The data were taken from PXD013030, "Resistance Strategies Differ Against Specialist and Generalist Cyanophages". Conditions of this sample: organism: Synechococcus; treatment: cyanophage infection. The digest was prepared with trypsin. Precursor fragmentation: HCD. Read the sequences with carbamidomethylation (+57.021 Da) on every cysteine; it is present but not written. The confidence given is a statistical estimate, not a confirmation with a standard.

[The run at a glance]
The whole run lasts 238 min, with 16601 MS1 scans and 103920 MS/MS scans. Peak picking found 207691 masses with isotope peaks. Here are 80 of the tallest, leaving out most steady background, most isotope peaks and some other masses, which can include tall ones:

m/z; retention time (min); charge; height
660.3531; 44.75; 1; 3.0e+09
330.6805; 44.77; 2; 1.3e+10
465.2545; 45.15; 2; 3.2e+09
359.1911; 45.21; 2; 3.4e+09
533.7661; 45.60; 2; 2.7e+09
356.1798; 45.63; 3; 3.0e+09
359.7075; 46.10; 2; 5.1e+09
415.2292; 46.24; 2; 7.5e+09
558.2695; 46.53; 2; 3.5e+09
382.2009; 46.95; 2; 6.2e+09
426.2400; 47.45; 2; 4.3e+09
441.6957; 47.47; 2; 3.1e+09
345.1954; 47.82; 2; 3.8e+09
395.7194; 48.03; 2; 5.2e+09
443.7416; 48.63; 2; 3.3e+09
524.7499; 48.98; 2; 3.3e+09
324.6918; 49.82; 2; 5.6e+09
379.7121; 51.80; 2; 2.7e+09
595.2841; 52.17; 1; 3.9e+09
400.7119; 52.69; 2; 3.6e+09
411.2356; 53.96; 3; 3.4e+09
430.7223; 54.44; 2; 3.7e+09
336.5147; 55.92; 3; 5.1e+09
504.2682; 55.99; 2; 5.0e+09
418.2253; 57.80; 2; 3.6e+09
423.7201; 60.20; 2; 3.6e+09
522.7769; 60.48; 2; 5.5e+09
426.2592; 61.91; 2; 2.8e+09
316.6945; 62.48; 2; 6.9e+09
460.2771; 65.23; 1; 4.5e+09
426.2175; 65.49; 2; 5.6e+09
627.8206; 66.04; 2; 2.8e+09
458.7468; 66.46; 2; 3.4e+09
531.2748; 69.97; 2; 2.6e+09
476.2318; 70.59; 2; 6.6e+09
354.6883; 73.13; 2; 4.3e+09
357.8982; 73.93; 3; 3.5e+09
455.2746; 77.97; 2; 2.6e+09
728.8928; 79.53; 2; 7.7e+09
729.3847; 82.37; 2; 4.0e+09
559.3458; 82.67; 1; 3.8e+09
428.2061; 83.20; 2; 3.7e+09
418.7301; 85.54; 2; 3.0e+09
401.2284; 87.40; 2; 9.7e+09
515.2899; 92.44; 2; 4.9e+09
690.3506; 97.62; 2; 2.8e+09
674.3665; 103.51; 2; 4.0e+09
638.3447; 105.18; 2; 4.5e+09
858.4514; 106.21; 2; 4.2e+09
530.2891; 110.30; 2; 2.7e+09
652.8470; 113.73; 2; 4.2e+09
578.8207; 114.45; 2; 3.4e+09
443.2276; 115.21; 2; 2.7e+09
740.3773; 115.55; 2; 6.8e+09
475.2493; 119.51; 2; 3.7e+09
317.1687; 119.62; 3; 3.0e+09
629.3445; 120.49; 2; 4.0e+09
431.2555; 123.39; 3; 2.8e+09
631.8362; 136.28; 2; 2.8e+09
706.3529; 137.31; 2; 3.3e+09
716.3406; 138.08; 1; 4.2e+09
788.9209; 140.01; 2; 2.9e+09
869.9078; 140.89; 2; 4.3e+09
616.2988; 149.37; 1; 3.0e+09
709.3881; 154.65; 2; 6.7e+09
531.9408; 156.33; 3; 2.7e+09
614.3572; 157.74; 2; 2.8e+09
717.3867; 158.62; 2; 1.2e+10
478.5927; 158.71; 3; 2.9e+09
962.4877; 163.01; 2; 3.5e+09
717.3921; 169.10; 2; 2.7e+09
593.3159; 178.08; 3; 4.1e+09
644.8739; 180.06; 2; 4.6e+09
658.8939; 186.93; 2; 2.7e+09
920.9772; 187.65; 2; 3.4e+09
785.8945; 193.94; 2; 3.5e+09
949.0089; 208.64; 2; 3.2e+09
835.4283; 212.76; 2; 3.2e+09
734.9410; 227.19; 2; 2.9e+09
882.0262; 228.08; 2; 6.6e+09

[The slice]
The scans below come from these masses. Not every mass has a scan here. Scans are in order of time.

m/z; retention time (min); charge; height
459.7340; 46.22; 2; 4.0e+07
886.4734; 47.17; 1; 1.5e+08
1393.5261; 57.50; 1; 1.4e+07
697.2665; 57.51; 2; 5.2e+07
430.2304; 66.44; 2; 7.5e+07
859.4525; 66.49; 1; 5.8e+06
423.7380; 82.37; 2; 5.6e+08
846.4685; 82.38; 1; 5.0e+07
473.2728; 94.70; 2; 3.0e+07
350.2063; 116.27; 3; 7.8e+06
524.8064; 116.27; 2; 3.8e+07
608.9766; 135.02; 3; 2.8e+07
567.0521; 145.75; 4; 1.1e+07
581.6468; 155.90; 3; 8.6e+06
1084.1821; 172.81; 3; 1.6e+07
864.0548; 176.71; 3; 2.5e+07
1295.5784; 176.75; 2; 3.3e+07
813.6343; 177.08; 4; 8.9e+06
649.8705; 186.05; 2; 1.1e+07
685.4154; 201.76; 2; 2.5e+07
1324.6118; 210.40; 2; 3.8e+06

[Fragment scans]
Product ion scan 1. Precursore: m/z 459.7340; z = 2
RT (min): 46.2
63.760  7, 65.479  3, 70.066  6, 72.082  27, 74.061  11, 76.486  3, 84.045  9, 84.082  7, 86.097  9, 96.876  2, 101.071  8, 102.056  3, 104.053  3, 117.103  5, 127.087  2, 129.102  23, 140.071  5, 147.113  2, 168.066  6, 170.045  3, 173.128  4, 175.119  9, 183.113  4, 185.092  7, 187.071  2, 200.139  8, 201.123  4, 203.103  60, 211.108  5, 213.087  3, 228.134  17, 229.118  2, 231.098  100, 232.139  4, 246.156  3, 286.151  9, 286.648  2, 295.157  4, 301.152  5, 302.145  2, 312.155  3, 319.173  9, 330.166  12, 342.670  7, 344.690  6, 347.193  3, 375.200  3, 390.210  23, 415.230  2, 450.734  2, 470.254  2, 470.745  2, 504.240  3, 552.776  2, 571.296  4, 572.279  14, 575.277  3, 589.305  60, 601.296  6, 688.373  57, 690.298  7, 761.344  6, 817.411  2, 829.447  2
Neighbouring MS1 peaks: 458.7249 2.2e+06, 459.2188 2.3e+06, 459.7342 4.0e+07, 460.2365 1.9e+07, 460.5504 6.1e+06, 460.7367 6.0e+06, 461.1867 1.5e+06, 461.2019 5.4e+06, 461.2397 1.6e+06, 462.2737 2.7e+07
Call: TEVQAASGR
Confidence: firm
Fragment matches: 72.082 Imm-V | 74.061 a1 | 84.045 Imm-E-H2O | 101.071 Imm-Q | 102.056 Imm-E | 175.119 y1 | 200.139 int VQ-CO | 201.123 int EV-CO | 203.103 a2 | 211.108 int EV-H2O | 213.087 b2-H2O | 228.134 int VQ | 229.118 int EV | 231.098 b2 | 232.139 y2 | 286.151 y6-H2O^2 | 295.157 y6^2 | 302.145 y3-NH3 | 312.155 b3-H2O | 319.173 y3 | 330.166 b3 | 344.690 y7^2 | 390.210 y4 | 450.734 precursor-H2O^2 | 571.296 y6-H2O | 572.279 y6-NH3 | 589.305 y6 | 688.373 y7 | 817.411 y8

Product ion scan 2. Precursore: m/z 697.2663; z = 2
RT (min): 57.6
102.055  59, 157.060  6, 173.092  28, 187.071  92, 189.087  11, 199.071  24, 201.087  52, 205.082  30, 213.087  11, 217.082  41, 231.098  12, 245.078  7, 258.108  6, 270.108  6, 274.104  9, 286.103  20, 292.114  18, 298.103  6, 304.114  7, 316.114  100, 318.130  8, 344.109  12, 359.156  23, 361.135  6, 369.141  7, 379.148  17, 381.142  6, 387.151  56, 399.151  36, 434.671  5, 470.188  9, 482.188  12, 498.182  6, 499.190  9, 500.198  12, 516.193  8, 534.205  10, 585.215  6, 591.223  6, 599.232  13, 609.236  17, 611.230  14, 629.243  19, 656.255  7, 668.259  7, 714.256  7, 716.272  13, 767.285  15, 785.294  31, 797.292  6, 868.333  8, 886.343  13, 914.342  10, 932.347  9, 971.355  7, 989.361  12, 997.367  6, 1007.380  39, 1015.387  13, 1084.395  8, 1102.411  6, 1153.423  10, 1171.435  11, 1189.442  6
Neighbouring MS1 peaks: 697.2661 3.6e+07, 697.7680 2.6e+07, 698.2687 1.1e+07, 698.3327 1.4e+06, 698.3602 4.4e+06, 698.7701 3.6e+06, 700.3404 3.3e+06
Call: AEDAPDGETESSEG
Confidence: firm
Fragment matches: 102.055 Imm-E | 173.092 a2 | 187.071 y2-H2O | 189.087 int ES-CO | 199.071 int ES-H2O | 201.087 b2 | 205.082 y2 | 213.087 int PD | 217.082 int ES | 231.098 int ET | 245.078 int ED | 270.108 int PDG | 274.104 y3-H2O | 286.103 int ESS-H2O | 292.114 y3 | 298.103 b3-H2O | 304.114 int ESS | 316.114 b3 | 318.130 int TES | 359.156 a4 | 361.135 y4-H2O | 369.141 b4-H2O | 379.148 y4 | 387.151 b4 | 399.151 int DAPD | 500.198 int PDGET | 591.223 y6-H2O | 599.232 b6 | 609.236 y6 | 629.243 int PDGETE | 656.255 b7 | 767.285 b8-H2O | 785.294 b8 | 868.333 b9-H2O | 886.343 b9 | 989.361 y10-H2O | 997.367 b10-H2O | 1007.380 y10 | 1015.387 b10 | 1102.411 b11 | 1171.435 b12-H2O | 1189.442 b12

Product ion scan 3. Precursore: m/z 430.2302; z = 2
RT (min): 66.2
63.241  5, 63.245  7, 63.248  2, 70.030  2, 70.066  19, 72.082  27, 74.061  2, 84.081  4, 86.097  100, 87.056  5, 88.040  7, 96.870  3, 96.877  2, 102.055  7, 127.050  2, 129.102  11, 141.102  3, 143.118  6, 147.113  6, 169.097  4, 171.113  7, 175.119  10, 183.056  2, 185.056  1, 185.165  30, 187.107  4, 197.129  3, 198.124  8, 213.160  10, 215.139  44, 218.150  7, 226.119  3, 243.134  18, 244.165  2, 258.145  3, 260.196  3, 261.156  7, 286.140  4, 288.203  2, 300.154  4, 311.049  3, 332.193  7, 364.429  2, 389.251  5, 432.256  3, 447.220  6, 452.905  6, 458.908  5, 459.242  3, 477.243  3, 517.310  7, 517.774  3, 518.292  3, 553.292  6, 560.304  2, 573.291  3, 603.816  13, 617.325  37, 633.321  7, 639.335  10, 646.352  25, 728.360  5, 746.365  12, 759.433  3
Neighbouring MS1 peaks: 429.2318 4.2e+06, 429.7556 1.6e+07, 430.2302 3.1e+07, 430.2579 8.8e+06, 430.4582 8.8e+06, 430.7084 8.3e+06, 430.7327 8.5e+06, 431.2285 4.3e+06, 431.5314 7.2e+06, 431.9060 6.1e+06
Call: LEGLDANK
Confidence: firm
Fragment matches: 84.081 Imm-K-NH3 | 86.097 Imm-L/I | 87.056 Imm-N | 88.040 Imm-D | 102.055 Imm-E | 129.102 y1-H2O | 143.118 int GL-CO | 147.113 y1 | 171.113 int GL | 215.139 a2 | 243.134 b2 | 261.156 y2 | 286.140 int GLD | 300.154 b3 | 332.193 y3 | 447.220 y4 | 560.304 y5 | 617.325 y6 | 728.360 y7-H2O | 746.365 y7

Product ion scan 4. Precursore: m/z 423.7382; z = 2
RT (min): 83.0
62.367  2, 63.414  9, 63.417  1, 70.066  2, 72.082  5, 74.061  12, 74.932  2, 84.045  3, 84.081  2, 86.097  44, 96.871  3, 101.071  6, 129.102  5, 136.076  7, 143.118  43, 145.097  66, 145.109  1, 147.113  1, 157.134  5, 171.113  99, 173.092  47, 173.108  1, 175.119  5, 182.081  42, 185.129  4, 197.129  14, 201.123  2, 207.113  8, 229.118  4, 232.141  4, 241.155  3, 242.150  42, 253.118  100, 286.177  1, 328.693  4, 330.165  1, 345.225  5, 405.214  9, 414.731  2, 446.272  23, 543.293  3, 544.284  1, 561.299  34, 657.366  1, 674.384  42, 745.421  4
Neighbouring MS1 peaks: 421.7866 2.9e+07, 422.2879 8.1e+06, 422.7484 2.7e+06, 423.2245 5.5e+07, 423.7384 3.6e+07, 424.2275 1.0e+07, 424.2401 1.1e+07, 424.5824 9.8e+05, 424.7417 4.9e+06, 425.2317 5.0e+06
Call: TALDTIGR
Confidence: firm
Fragment matches: 74.061 a1 | 86.097 Imm-L/I | 143.118 int IG-CO | 145.097 a2 | 157.134 int AL-CO | 171.113 int IG | 173.092 b2 | 175.119 y1 | 185.129 int AL | 201.123 int LD-CO | 229.118 int LD | 232.141 y2 | 286.177 b3 | 328.693 y6-H2O^2 | 330.165 int LDT | 345.225 y3 | 414.731 precursor-H2O^2 | 446.272 y4 | 543.293 y5-H2O | 561.299 y5 | 674.384 y6 | 745.421 y7

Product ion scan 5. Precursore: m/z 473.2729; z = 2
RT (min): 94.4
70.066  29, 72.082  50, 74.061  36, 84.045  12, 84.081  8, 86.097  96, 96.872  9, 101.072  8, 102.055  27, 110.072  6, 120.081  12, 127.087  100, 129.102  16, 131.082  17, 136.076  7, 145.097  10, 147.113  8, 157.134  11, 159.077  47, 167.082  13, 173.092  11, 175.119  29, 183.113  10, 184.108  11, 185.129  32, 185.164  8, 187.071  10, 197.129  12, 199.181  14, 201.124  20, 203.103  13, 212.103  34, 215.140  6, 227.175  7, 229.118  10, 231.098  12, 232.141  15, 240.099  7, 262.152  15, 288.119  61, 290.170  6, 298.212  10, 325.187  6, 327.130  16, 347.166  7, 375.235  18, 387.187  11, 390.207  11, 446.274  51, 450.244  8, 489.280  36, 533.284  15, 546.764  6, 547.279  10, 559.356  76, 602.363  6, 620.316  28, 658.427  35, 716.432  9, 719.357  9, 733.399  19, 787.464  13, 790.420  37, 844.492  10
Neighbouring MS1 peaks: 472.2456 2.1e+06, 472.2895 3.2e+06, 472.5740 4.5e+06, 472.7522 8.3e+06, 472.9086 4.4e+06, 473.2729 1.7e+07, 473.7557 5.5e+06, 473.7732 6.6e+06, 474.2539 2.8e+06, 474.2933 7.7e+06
Call: TGEVLAISR
Confidence: firm
Fragment matches: 72.082 Imm-V | 74.061 a1 | 84.045 Imm-E-H2O | 86.097 Imm-L/I | 102.055 Imm-E | 131.082 a2 | 157.134 int LA-CO | 159.077 b2 | 175.119 y1 | 183.113 int IS-H2O | 185.129 int LA | 187.071 int GE | 201.124 int IS | 229.118 int EV | 262.152 y2 | 288.119 b3 | 298.212 int LAI | 375.235 y3 | 387.187 b4 | 446.274 y4 | 559.356 y5 | 658.427 y6 | 787.464 y7 | 844.492 y8

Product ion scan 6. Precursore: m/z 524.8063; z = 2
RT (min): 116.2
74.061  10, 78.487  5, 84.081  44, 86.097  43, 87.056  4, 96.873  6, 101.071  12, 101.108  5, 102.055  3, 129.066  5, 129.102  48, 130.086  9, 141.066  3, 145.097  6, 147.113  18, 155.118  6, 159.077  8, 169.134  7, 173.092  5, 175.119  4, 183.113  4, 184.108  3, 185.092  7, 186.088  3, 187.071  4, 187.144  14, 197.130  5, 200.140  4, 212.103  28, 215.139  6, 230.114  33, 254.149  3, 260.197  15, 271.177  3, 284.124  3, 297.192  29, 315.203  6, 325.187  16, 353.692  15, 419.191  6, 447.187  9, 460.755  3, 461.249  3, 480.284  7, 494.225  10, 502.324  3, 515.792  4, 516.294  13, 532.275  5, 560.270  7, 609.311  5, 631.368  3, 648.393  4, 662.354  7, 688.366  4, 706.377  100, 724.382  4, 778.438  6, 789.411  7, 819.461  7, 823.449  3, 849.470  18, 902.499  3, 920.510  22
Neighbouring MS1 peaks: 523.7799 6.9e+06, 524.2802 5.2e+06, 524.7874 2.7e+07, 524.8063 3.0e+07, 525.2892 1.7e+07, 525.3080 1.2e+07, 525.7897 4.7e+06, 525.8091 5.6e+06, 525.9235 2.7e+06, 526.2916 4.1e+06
Call: KAAFEIELK
Confidence: firm
Fragment matches: 84.081 Imm-K-NH3 | 86.097 Imm-L/I | 101.108 a1 | 102.055 Imm-E | 129.102 y1-H2O | 130.086 y1-NH3 | 147.113 y1 | 183.113 b2-NH3 | 200.140 b2 | 254.149 b3-NH3 | 260.197 y2 | 271.177 b3 | 419.191 int AAFE | 460.755 y8^2 | 502.324 y4 | 516.294 precursor-NH3^2 | 631.368 y5 | 778.438 y6 | 789.411 b7 | 849.470 y7 | 902.499 b8 | 920.510 y8
Apparently also in the isolation window: GATIPEGYLK, charge 2, m/z 524.79; its peaks: 129.066 b2 | 230.114 b3 | 480.284 y4 | 706.377 y6 | 819.461 y7

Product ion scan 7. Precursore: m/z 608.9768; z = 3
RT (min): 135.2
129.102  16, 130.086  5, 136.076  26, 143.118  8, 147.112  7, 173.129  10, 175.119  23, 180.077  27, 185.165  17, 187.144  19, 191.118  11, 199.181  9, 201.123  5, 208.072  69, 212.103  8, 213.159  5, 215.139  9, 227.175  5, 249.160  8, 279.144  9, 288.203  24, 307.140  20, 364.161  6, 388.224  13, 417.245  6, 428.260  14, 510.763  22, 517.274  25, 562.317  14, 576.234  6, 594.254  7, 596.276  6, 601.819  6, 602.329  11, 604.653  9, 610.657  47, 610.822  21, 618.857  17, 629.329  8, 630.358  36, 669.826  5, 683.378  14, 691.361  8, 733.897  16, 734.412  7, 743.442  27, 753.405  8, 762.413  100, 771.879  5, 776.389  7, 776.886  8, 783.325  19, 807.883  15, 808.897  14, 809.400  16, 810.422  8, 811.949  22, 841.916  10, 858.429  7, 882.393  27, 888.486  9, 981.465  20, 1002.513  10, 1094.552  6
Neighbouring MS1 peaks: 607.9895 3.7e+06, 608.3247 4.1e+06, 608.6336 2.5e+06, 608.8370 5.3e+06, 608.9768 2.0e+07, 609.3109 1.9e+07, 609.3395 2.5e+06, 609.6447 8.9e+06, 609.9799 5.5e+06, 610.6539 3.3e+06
Call: no reliable match

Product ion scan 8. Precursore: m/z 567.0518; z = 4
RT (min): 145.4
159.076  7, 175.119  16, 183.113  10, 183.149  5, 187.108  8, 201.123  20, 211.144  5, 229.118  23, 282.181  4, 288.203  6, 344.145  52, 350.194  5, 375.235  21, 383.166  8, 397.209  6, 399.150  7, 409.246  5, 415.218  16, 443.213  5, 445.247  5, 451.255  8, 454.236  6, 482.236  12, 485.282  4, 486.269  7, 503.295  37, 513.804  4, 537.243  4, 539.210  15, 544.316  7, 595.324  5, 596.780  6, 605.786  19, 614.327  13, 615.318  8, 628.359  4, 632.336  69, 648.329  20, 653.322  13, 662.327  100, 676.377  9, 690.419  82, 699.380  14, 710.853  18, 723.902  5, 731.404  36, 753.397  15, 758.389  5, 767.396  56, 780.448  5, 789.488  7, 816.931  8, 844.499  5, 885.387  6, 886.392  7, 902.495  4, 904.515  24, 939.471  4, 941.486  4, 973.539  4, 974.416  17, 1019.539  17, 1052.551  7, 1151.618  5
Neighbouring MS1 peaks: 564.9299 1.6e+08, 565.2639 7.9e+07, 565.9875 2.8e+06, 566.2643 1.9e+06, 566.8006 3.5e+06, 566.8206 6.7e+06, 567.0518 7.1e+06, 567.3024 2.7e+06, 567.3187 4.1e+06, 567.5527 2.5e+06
Call: ASSHVLCDRPSLPLVEQSLR isolated at M+1
Confidence: firm
Fragment matches: 159.076 b2 | 175.119 y1 | 183.113 int SL-H2O | 183.149 int LP-CO | 201.123 int SL | 211.144 int LP | 229.118 int VE | 288.203 y2 | 375.235 y3 | 383.166 b4 | 482.236 b5 | 485.282 y4-H2O | 486.269 y4-NH3 | 503.295 y4 | 595.324 b6 | 596.780 b11-H2O^2 | 605.786 b11^2 | 614.327 y5-H2O | 632.336 y5 | 653.322 b12-H2O^2 | 662.327 b12^2 | 710.853 b13^2 | 731.404 y6 | 758.389 b14-H2O^2 | 767.396 b14^2 | 816.931 b15^2

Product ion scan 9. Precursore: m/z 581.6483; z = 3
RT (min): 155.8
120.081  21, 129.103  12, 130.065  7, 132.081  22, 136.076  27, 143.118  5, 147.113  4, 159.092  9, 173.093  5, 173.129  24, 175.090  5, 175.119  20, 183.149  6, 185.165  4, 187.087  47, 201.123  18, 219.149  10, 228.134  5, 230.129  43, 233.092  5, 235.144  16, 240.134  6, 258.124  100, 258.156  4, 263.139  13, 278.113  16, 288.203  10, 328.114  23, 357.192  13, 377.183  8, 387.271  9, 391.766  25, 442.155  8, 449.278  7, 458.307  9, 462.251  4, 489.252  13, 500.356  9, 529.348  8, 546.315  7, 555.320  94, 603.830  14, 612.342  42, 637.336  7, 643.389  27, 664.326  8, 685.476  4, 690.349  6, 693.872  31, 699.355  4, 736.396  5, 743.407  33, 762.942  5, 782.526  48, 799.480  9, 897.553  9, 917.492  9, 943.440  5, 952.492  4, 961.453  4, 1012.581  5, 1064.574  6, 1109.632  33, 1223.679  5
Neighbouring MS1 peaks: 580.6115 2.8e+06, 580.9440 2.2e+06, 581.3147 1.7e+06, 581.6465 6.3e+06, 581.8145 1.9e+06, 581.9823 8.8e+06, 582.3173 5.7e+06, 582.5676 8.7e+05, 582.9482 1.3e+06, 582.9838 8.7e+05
Call: AWVYNPDDPGKLVLR
Confidence: firm
Fragment matches: 136.076 Imm-Y | 159.092 Imm-W | 175.119 y1 | 230.129 a2 | 235.144 int VY-CO | 258.124 b2 | 263.139 int VY | 278.113 int YN | 288.203 y2 | 328.114 int PDD | 357.192 b3 | 377.183 int VYN | 387.271 y3 | 391.766 y7^2 | 442.155 int NPDD | 449.278 y8^2 | 500.356 y4 | 546.315 y10-H2O^2 | 555.320 y10^2 | 603.830 y11-NH3^2 | 612.342 y11^2 | 685.476 y6 | 693.872 y12^2 | 743.407 y13^2 | 782.526 y7 | 897.553 y8 | 1012.581 y9 | 1109.632 y10 | 1223.679 y11

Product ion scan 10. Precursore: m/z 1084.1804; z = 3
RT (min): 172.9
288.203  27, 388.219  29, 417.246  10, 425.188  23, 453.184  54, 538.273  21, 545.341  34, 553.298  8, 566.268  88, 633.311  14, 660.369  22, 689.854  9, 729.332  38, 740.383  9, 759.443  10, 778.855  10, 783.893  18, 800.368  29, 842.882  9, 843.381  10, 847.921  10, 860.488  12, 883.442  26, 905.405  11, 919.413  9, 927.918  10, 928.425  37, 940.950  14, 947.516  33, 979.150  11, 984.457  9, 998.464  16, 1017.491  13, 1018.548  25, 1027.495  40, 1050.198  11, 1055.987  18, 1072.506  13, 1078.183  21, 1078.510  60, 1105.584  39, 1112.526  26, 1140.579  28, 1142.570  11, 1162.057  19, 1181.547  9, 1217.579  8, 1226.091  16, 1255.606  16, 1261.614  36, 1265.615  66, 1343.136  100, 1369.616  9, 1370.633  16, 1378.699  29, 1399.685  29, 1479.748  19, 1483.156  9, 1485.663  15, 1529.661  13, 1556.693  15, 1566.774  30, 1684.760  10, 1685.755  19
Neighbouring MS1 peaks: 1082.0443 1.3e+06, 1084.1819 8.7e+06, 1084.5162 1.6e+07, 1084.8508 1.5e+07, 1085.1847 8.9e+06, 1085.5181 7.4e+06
Call: SNNHIYAQVIDDDAQSTLCSASTVDKELR
Confidence: firm
Fragment matches: 288.203 y2 | 417.246 y3 | 425.188 a4 | 453.184 b4 | 538.273 a5 | 545.341 y4 | 553.298 y10^2 | 566.268 b5 | 633.311 y11^2 | 660.369 y5 | 689.854 y12^2 | 729.332 b6 | 740.383 y13^2 | 759.443 y6 | 778.855 b14^2 | 783.893 y14^2 | 800.368 b7 | 842.882 b15^2 | 843.381 b15^2 M+1 | 847.921 y15^2 | 860.488 y7 | 883.442 y16^2 | 927.918 b17-H2O^2 | 928.425 b8 | 940.950 y17^2 | 947.516 y8 | 984.457 b18-H2O^2 | 998.464 y18^2 | 1018.548 y9 | 1027.495 b9 | 1055.987 y19^2 | 1078.183 precursor-H2O^3 | 1078.510 precursor-NH3^3 | 1105.584 y10 | 1112.526 y20^2 | 1140.579 b10 | 1162.057 y21^2 | 1217.579 y22-NH3^2 | 1226.091 y22^2 | 1255.606 b11 | 1261.614 y23^2 | 1265.615 y11 | 1343.136 y24^2 | 1370.633 b12 | 1378.699 y12 | 1399.685 y25^2 | 1479.748 y13 | 1485.663 b13 | 1556.693 b14 | 1566.774 y14 | 1684.760 b15 | 1685.755 b15 M+1

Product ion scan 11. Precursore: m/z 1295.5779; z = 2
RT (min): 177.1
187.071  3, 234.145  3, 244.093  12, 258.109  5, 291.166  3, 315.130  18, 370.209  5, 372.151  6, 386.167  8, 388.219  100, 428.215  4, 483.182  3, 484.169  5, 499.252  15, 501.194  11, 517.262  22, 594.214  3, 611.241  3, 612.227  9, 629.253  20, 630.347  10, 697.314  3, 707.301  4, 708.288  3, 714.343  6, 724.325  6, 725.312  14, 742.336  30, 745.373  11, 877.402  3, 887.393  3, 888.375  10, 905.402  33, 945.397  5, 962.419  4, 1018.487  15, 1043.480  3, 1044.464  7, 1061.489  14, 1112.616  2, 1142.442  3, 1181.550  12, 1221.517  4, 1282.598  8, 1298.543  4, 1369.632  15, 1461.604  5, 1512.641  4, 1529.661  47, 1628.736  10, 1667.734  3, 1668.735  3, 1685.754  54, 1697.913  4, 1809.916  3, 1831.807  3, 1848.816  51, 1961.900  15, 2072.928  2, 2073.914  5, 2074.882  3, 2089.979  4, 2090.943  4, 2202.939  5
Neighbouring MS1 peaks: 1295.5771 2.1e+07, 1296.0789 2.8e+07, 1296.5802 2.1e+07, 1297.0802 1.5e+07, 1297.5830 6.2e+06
Call: NEAGEQIYGVCSTYLCDIEPGSK
Confidence: firm
Fragment matches: 187.071 int GE | 234.145 y2 | 244.093 b2 | 258.109 int EQ | 291.166 y3 | 315.130 b3 | 370.209 y4-H2O | 372.151 b4 | 386.167 int AGEQ | 388.219 y4 | 428.215 int GEQI | 483.182 b5-H2O | 484.169 b5-NH3 | 499.252 y5-H2O | 501.194 b5 | 517.262 y5 | 611.241 b6-H2O | 612.227 b6-NH3 | 629.253 b6 | 630.347 y6 | 714.343 a7 | 724.325 b7-H2O | 725.312 b7-NH3 | 742.336 b7 | 745.373 y7 | 877.402 a8 | 887.393 b8-H2O | 888.375 b8-NH3 | 905.402 b8 | 945.397 b9-NH3 | 962.419 b9 | 1018.487 y9 | 1043.480 b10-H2O | 1044.464 b10-NH3 | 1061.489 b10 | 1181.550 y10 | 1221.517 b11 | 1282.598 y11 | 1369.632 y12 | 1512.641 y13-NH3 | 1529.661 y13 | 1628.736 y14 | 1667.734 b15-H2O | 1668.735 b15-NH3 | 1685.754 b15 | 1848.816 y16 | 1961.900 y17 | 2072.928 y18-NH3 | 2073.914 y18-NH3 M+1 | 2202.939 b19

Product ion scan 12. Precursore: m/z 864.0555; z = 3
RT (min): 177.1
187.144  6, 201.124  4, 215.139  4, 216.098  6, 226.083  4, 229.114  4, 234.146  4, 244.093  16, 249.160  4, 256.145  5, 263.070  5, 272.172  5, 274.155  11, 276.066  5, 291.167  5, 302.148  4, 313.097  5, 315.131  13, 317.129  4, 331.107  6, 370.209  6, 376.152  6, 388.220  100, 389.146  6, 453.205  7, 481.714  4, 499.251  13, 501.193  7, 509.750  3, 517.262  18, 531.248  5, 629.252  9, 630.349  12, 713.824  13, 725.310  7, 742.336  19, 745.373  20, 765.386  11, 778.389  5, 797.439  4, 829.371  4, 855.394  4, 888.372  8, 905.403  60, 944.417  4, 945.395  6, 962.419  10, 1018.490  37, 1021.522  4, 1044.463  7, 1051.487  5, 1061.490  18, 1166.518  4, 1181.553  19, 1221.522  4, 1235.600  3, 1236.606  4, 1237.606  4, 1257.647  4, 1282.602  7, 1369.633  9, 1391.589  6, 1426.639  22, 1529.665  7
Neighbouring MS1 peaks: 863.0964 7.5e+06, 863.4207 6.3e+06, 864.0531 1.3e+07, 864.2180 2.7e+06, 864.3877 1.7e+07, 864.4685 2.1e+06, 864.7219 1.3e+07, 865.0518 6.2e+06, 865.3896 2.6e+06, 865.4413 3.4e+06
The same neutral mass as scan 11, in a different charge state and at about the same time. Shared peaks include that scan's y5, y6, y7, y9, y10, y11, y12 and y13.
Call: NEAGEQIYGVCSTYLCDIEPGSK
Confidence: firm
Fragment matches: 216.098 a2 | 226.083 b2-H2O | 234.146 y2 | 244.093 b2 | 276.066 int CD | 291.167 y3 | 315.131 b3 | 317.129 int GVC | 370.209 y4-H2O | 388.220 y4 | 389.146 int LCD | 453.205 y8^2 | 499.251 y5-H2O | 501.193 b5 | 509.750 y9^2 | 517.262 y5 | 629.252 b6 | 630.349 y6 | 725.310 b7-NH3 | 742.336 b7 | 745.373 y7 | 888.372 b8-NH3 | 905.403 b8 | 944.417 b9-H2O | 945.395 b9-NH3 | 962.419 b9 | 1018.490 y9 | 1044.463 b10-NH3 | 1061.490 b10 | 1181.553 y10 | 1221.522 b11 | 1282.602 y11 | 1369.633 y12 | 1391.589 b13-H2O | 1529.665 y13

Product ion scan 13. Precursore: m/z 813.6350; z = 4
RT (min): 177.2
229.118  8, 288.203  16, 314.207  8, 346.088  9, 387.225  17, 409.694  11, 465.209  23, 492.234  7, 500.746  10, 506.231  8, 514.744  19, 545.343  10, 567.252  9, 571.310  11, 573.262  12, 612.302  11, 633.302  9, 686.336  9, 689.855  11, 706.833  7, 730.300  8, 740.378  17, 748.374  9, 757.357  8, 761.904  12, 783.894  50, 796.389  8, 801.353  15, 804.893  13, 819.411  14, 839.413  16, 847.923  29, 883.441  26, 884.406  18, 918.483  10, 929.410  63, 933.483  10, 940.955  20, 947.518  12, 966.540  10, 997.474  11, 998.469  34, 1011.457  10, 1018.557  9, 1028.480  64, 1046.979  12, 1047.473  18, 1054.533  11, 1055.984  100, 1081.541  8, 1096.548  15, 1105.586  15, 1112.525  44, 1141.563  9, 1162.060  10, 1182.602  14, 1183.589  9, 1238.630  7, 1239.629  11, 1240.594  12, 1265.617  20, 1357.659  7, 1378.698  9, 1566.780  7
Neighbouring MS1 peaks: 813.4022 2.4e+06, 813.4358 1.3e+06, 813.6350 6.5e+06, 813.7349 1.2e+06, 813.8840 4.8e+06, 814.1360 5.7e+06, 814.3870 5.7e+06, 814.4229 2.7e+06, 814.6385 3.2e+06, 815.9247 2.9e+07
Call: SN(deam)NHIYAQVIDDDAQSTLCSASTVDKELR
Confidence: tentative
Alternative assignments: SNN(deam)HIYAQVIDDDAQSTLCSASTVDKELR (tentative)
The doubt is over which residue is modified.
Fragment matches (top candidate): 229.118 int ID | 288.203 y2 | 346.088 int DDD | 465.209 b8^2 | 506.231 b9-NH3^2 | 514.744 b9^2 | 545.343 y4 | 567.252 b5 | 689.855 y12^2 | 740.378 y13^2 | 783.894 y14^2 | 801.353 b7 | 839.413 y15-NH3^2 | 847.923 y15^2 | 883.441 y16^2 | 929.410 b8 | 940.955 y17^2 | 947.518 y8 | 998.469 y18^2 | 1011.457 b9-NH3 | 1018.557 y9 | 1028.480 b9 | 1046.979 y19-H2O^2 | 1047.473 y19-NH3^2 | 1055.984 y19^2 | 1105.586 y10 | 1112.525 y20^2 | 1141.563 b10 | 1162.060 y21^2 | 1265.617 y11 | 1378.698 y12 | 1566.780 y14

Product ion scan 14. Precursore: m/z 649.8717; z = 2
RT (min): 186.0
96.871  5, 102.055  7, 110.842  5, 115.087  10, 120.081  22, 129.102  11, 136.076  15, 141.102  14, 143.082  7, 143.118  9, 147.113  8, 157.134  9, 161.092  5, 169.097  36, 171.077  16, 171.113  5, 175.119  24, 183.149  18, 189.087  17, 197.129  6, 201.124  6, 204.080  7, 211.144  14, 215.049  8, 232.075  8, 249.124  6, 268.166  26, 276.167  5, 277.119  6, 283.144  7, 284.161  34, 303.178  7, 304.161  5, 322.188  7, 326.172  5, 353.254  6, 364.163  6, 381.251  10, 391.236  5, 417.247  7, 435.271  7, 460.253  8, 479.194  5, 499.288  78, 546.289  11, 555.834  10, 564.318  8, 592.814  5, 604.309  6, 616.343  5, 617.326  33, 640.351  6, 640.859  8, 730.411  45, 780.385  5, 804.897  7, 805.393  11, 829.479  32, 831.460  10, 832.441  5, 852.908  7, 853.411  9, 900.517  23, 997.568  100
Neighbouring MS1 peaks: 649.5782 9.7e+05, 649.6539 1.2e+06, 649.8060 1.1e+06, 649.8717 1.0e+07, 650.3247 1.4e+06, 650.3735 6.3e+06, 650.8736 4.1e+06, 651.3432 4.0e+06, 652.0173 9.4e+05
Call: STLPAVLAEIER
Confidence: firm
Fragment matches: 102.055 Imm-E | 141.102 int PA-CO | 143.118 int AV-CO | 161.092 a2 | 169.097 int PA | 171.077 b2-H2O | 171.113 int AV | 175.119 y1 | 183.149 int LP-CO | 189.087 b2 | 211.144 int LP | 268.166 int PAV | 284.161 b3-H2O | 304.161 y2 | 381.251 int LPAV | 417.247 y3 | 499.288 y9^2 | 546.289 y4 | 555.834 y10^2 | 617.326 y5 | 730.411 y6 | 829.479 y7 | 900.517 y8 | 997.568 y9

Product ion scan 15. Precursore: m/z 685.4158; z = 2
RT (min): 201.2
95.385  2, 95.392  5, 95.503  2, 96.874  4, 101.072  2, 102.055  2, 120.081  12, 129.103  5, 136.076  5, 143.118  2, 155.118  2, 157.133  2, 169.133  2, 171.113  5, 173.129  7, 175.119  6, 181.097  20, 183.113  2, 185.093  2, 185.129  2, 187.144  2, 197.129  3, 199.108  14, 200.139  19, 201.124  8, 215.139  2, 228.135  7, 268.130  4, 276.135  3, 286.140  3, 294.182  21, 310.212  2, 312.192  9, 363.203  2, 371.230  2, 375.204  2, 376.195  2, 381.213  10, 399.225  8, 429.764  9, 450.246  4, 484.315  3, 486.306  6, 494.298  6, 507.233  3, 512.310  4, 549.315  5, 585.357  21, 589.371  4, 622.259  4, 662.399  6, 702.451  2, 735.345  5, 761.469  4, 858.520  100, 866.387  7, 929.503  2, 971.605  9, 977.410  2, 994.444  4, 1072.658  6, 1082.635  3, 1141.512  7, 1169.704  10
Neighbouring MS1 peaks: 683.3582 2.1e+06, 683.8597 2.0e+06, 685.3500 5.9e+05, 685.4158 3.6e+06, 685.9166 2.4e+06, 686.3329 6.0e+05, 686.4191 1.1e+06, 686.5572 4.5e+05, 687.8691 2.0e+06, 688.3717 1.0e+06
Call: ISPTLPVIVAFGR
Confidence: firm
Fragment matches: 120.081 Imm-F | 143.118 int VA-CO | 169.133 int PV-CO | 171.113 int VA | 173.129 a2 | 175.119 y1 | 181.097 int PT-H2O | 183.113 b2-H2O | 185.093 int SP | 187.144 int TL-CO | 197.129 int PV | 199.108 int PT | 201.124 b2 | 215.139 int TL | 268.130 int SPT-H2O | 276.135 int AFG | 286.140 int SPT | 294.182 int PTL-H2O | 310.212 int LPV | 312.192 int PTL | 371.230 a4 | 375.204 int VAFG | 381.213 b4-H2O | 399.225 b4 | 429.764 y8^2 | 450.246 y4 | 484.315 a5 | 486.306 y9^2 | 494.298 b5-H2O | 512.310 b5 | 549.315 y5 | 585.357 y11^2 | 662.399 y6 | 761.469 y7 | 858.520 y8 | 971.605 y9 | 1072.658 y10 | 1169.704 y11

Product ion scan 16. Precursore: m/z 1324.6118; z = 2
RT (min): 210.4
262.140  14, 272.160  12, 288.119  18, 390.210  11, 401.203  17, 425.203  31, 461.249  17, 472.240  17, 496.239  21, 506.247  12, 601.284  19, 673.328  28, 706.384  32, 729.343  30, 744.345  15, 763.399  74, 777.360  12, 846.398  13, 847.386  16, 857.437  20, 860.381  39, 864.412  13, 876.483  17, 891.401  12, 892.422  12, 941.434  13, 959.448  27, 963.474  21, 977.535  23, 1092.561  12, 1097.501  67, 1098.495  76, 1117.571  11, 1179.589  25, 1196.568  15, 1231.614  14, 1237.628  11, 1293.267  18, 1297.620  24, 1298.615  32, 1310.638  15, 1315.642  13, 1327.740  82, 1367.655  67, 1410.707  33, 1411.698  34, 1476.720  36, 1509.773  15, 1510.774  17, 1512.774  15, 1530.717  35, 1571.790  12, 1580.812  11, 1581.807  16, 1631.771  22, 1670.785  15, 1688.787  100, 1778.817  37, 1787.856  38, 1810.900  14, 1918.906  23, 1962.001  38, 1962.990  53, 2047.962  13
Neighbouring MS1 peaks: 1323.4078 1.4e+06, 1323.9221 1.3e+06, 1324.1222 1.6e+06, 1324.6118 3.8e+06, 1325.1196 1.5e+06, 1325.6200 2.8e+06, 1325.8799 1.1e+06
Call: ATDLAEQMVGTYGMSDTLGPLAYDK isolated at M+1
Confidence: good
Fragment matches: 262.140 y2 | 272.160 int TLG | 288.119 b3 | 401.203 b4 | 425.203 y3 | 472.240 b5 | 496.239 y4 | 601.284 b6 | 706.384 y6 | 729.343 b7 | 763.399 y7 | 860.381 b8 | 876.483 y8 | 941.434 b9-H2O | 959.448 b9 | 977.535 y9 | 1092.561 y10 | 1179.589 y11 | 1310.638 y12 | 1367.655 y13 | 1530.717 y14 | 1631.771 y15 | 1670.785 y16-H2O | 1688.787 y16 | 1787.856 y17 | 1918.906 y18

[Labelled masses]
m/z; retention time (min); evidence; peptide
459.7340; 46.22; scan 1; TEVQAASGR
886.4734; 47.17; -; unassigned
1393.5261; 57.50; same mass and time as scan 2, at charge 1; AEDAPDGETESSEG
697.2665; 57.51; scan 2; AEDAPDGETESSEG
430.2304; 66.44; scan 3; LEGLDANK
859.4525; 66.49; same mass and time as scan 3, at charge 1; LEGLDANK
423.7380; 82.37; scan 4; TALDTIGR
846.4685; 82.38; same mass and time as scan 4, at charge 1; TALDTIGR
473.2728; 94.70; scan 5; TGEVLAISR
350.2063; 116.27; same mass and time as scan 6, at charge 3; KAAFEIELK
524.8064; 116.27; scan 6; KAAFEIELK
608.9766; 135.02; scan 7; unassigned
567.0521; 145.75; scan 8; ASSHVLCDRPSLPLVEQSLR isolated at M+1
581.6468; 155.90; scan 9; AWVYNPDDPGKLVLR
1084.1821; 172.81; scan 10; SNNHIYAQVIDDDAQSTLCSASTVDKELR
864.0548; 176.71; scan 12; NEAGEQIYGVCSTYLCDIEPGSK
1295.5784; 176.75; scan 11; NEAGEQIYGVCSTYLCDIEPGSK
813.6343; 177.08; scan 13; SN(deam)NHIYAQVIDDDAQSTLCSASTVDKELR (site uncertain)
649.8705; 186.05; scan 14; STLPAVLAEIER
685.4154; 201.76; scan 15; ISPTLPVIVAFGR
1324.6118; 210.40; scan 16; ATDLAEQMVGTYGMSDTLGPLAYDK isolated at M+1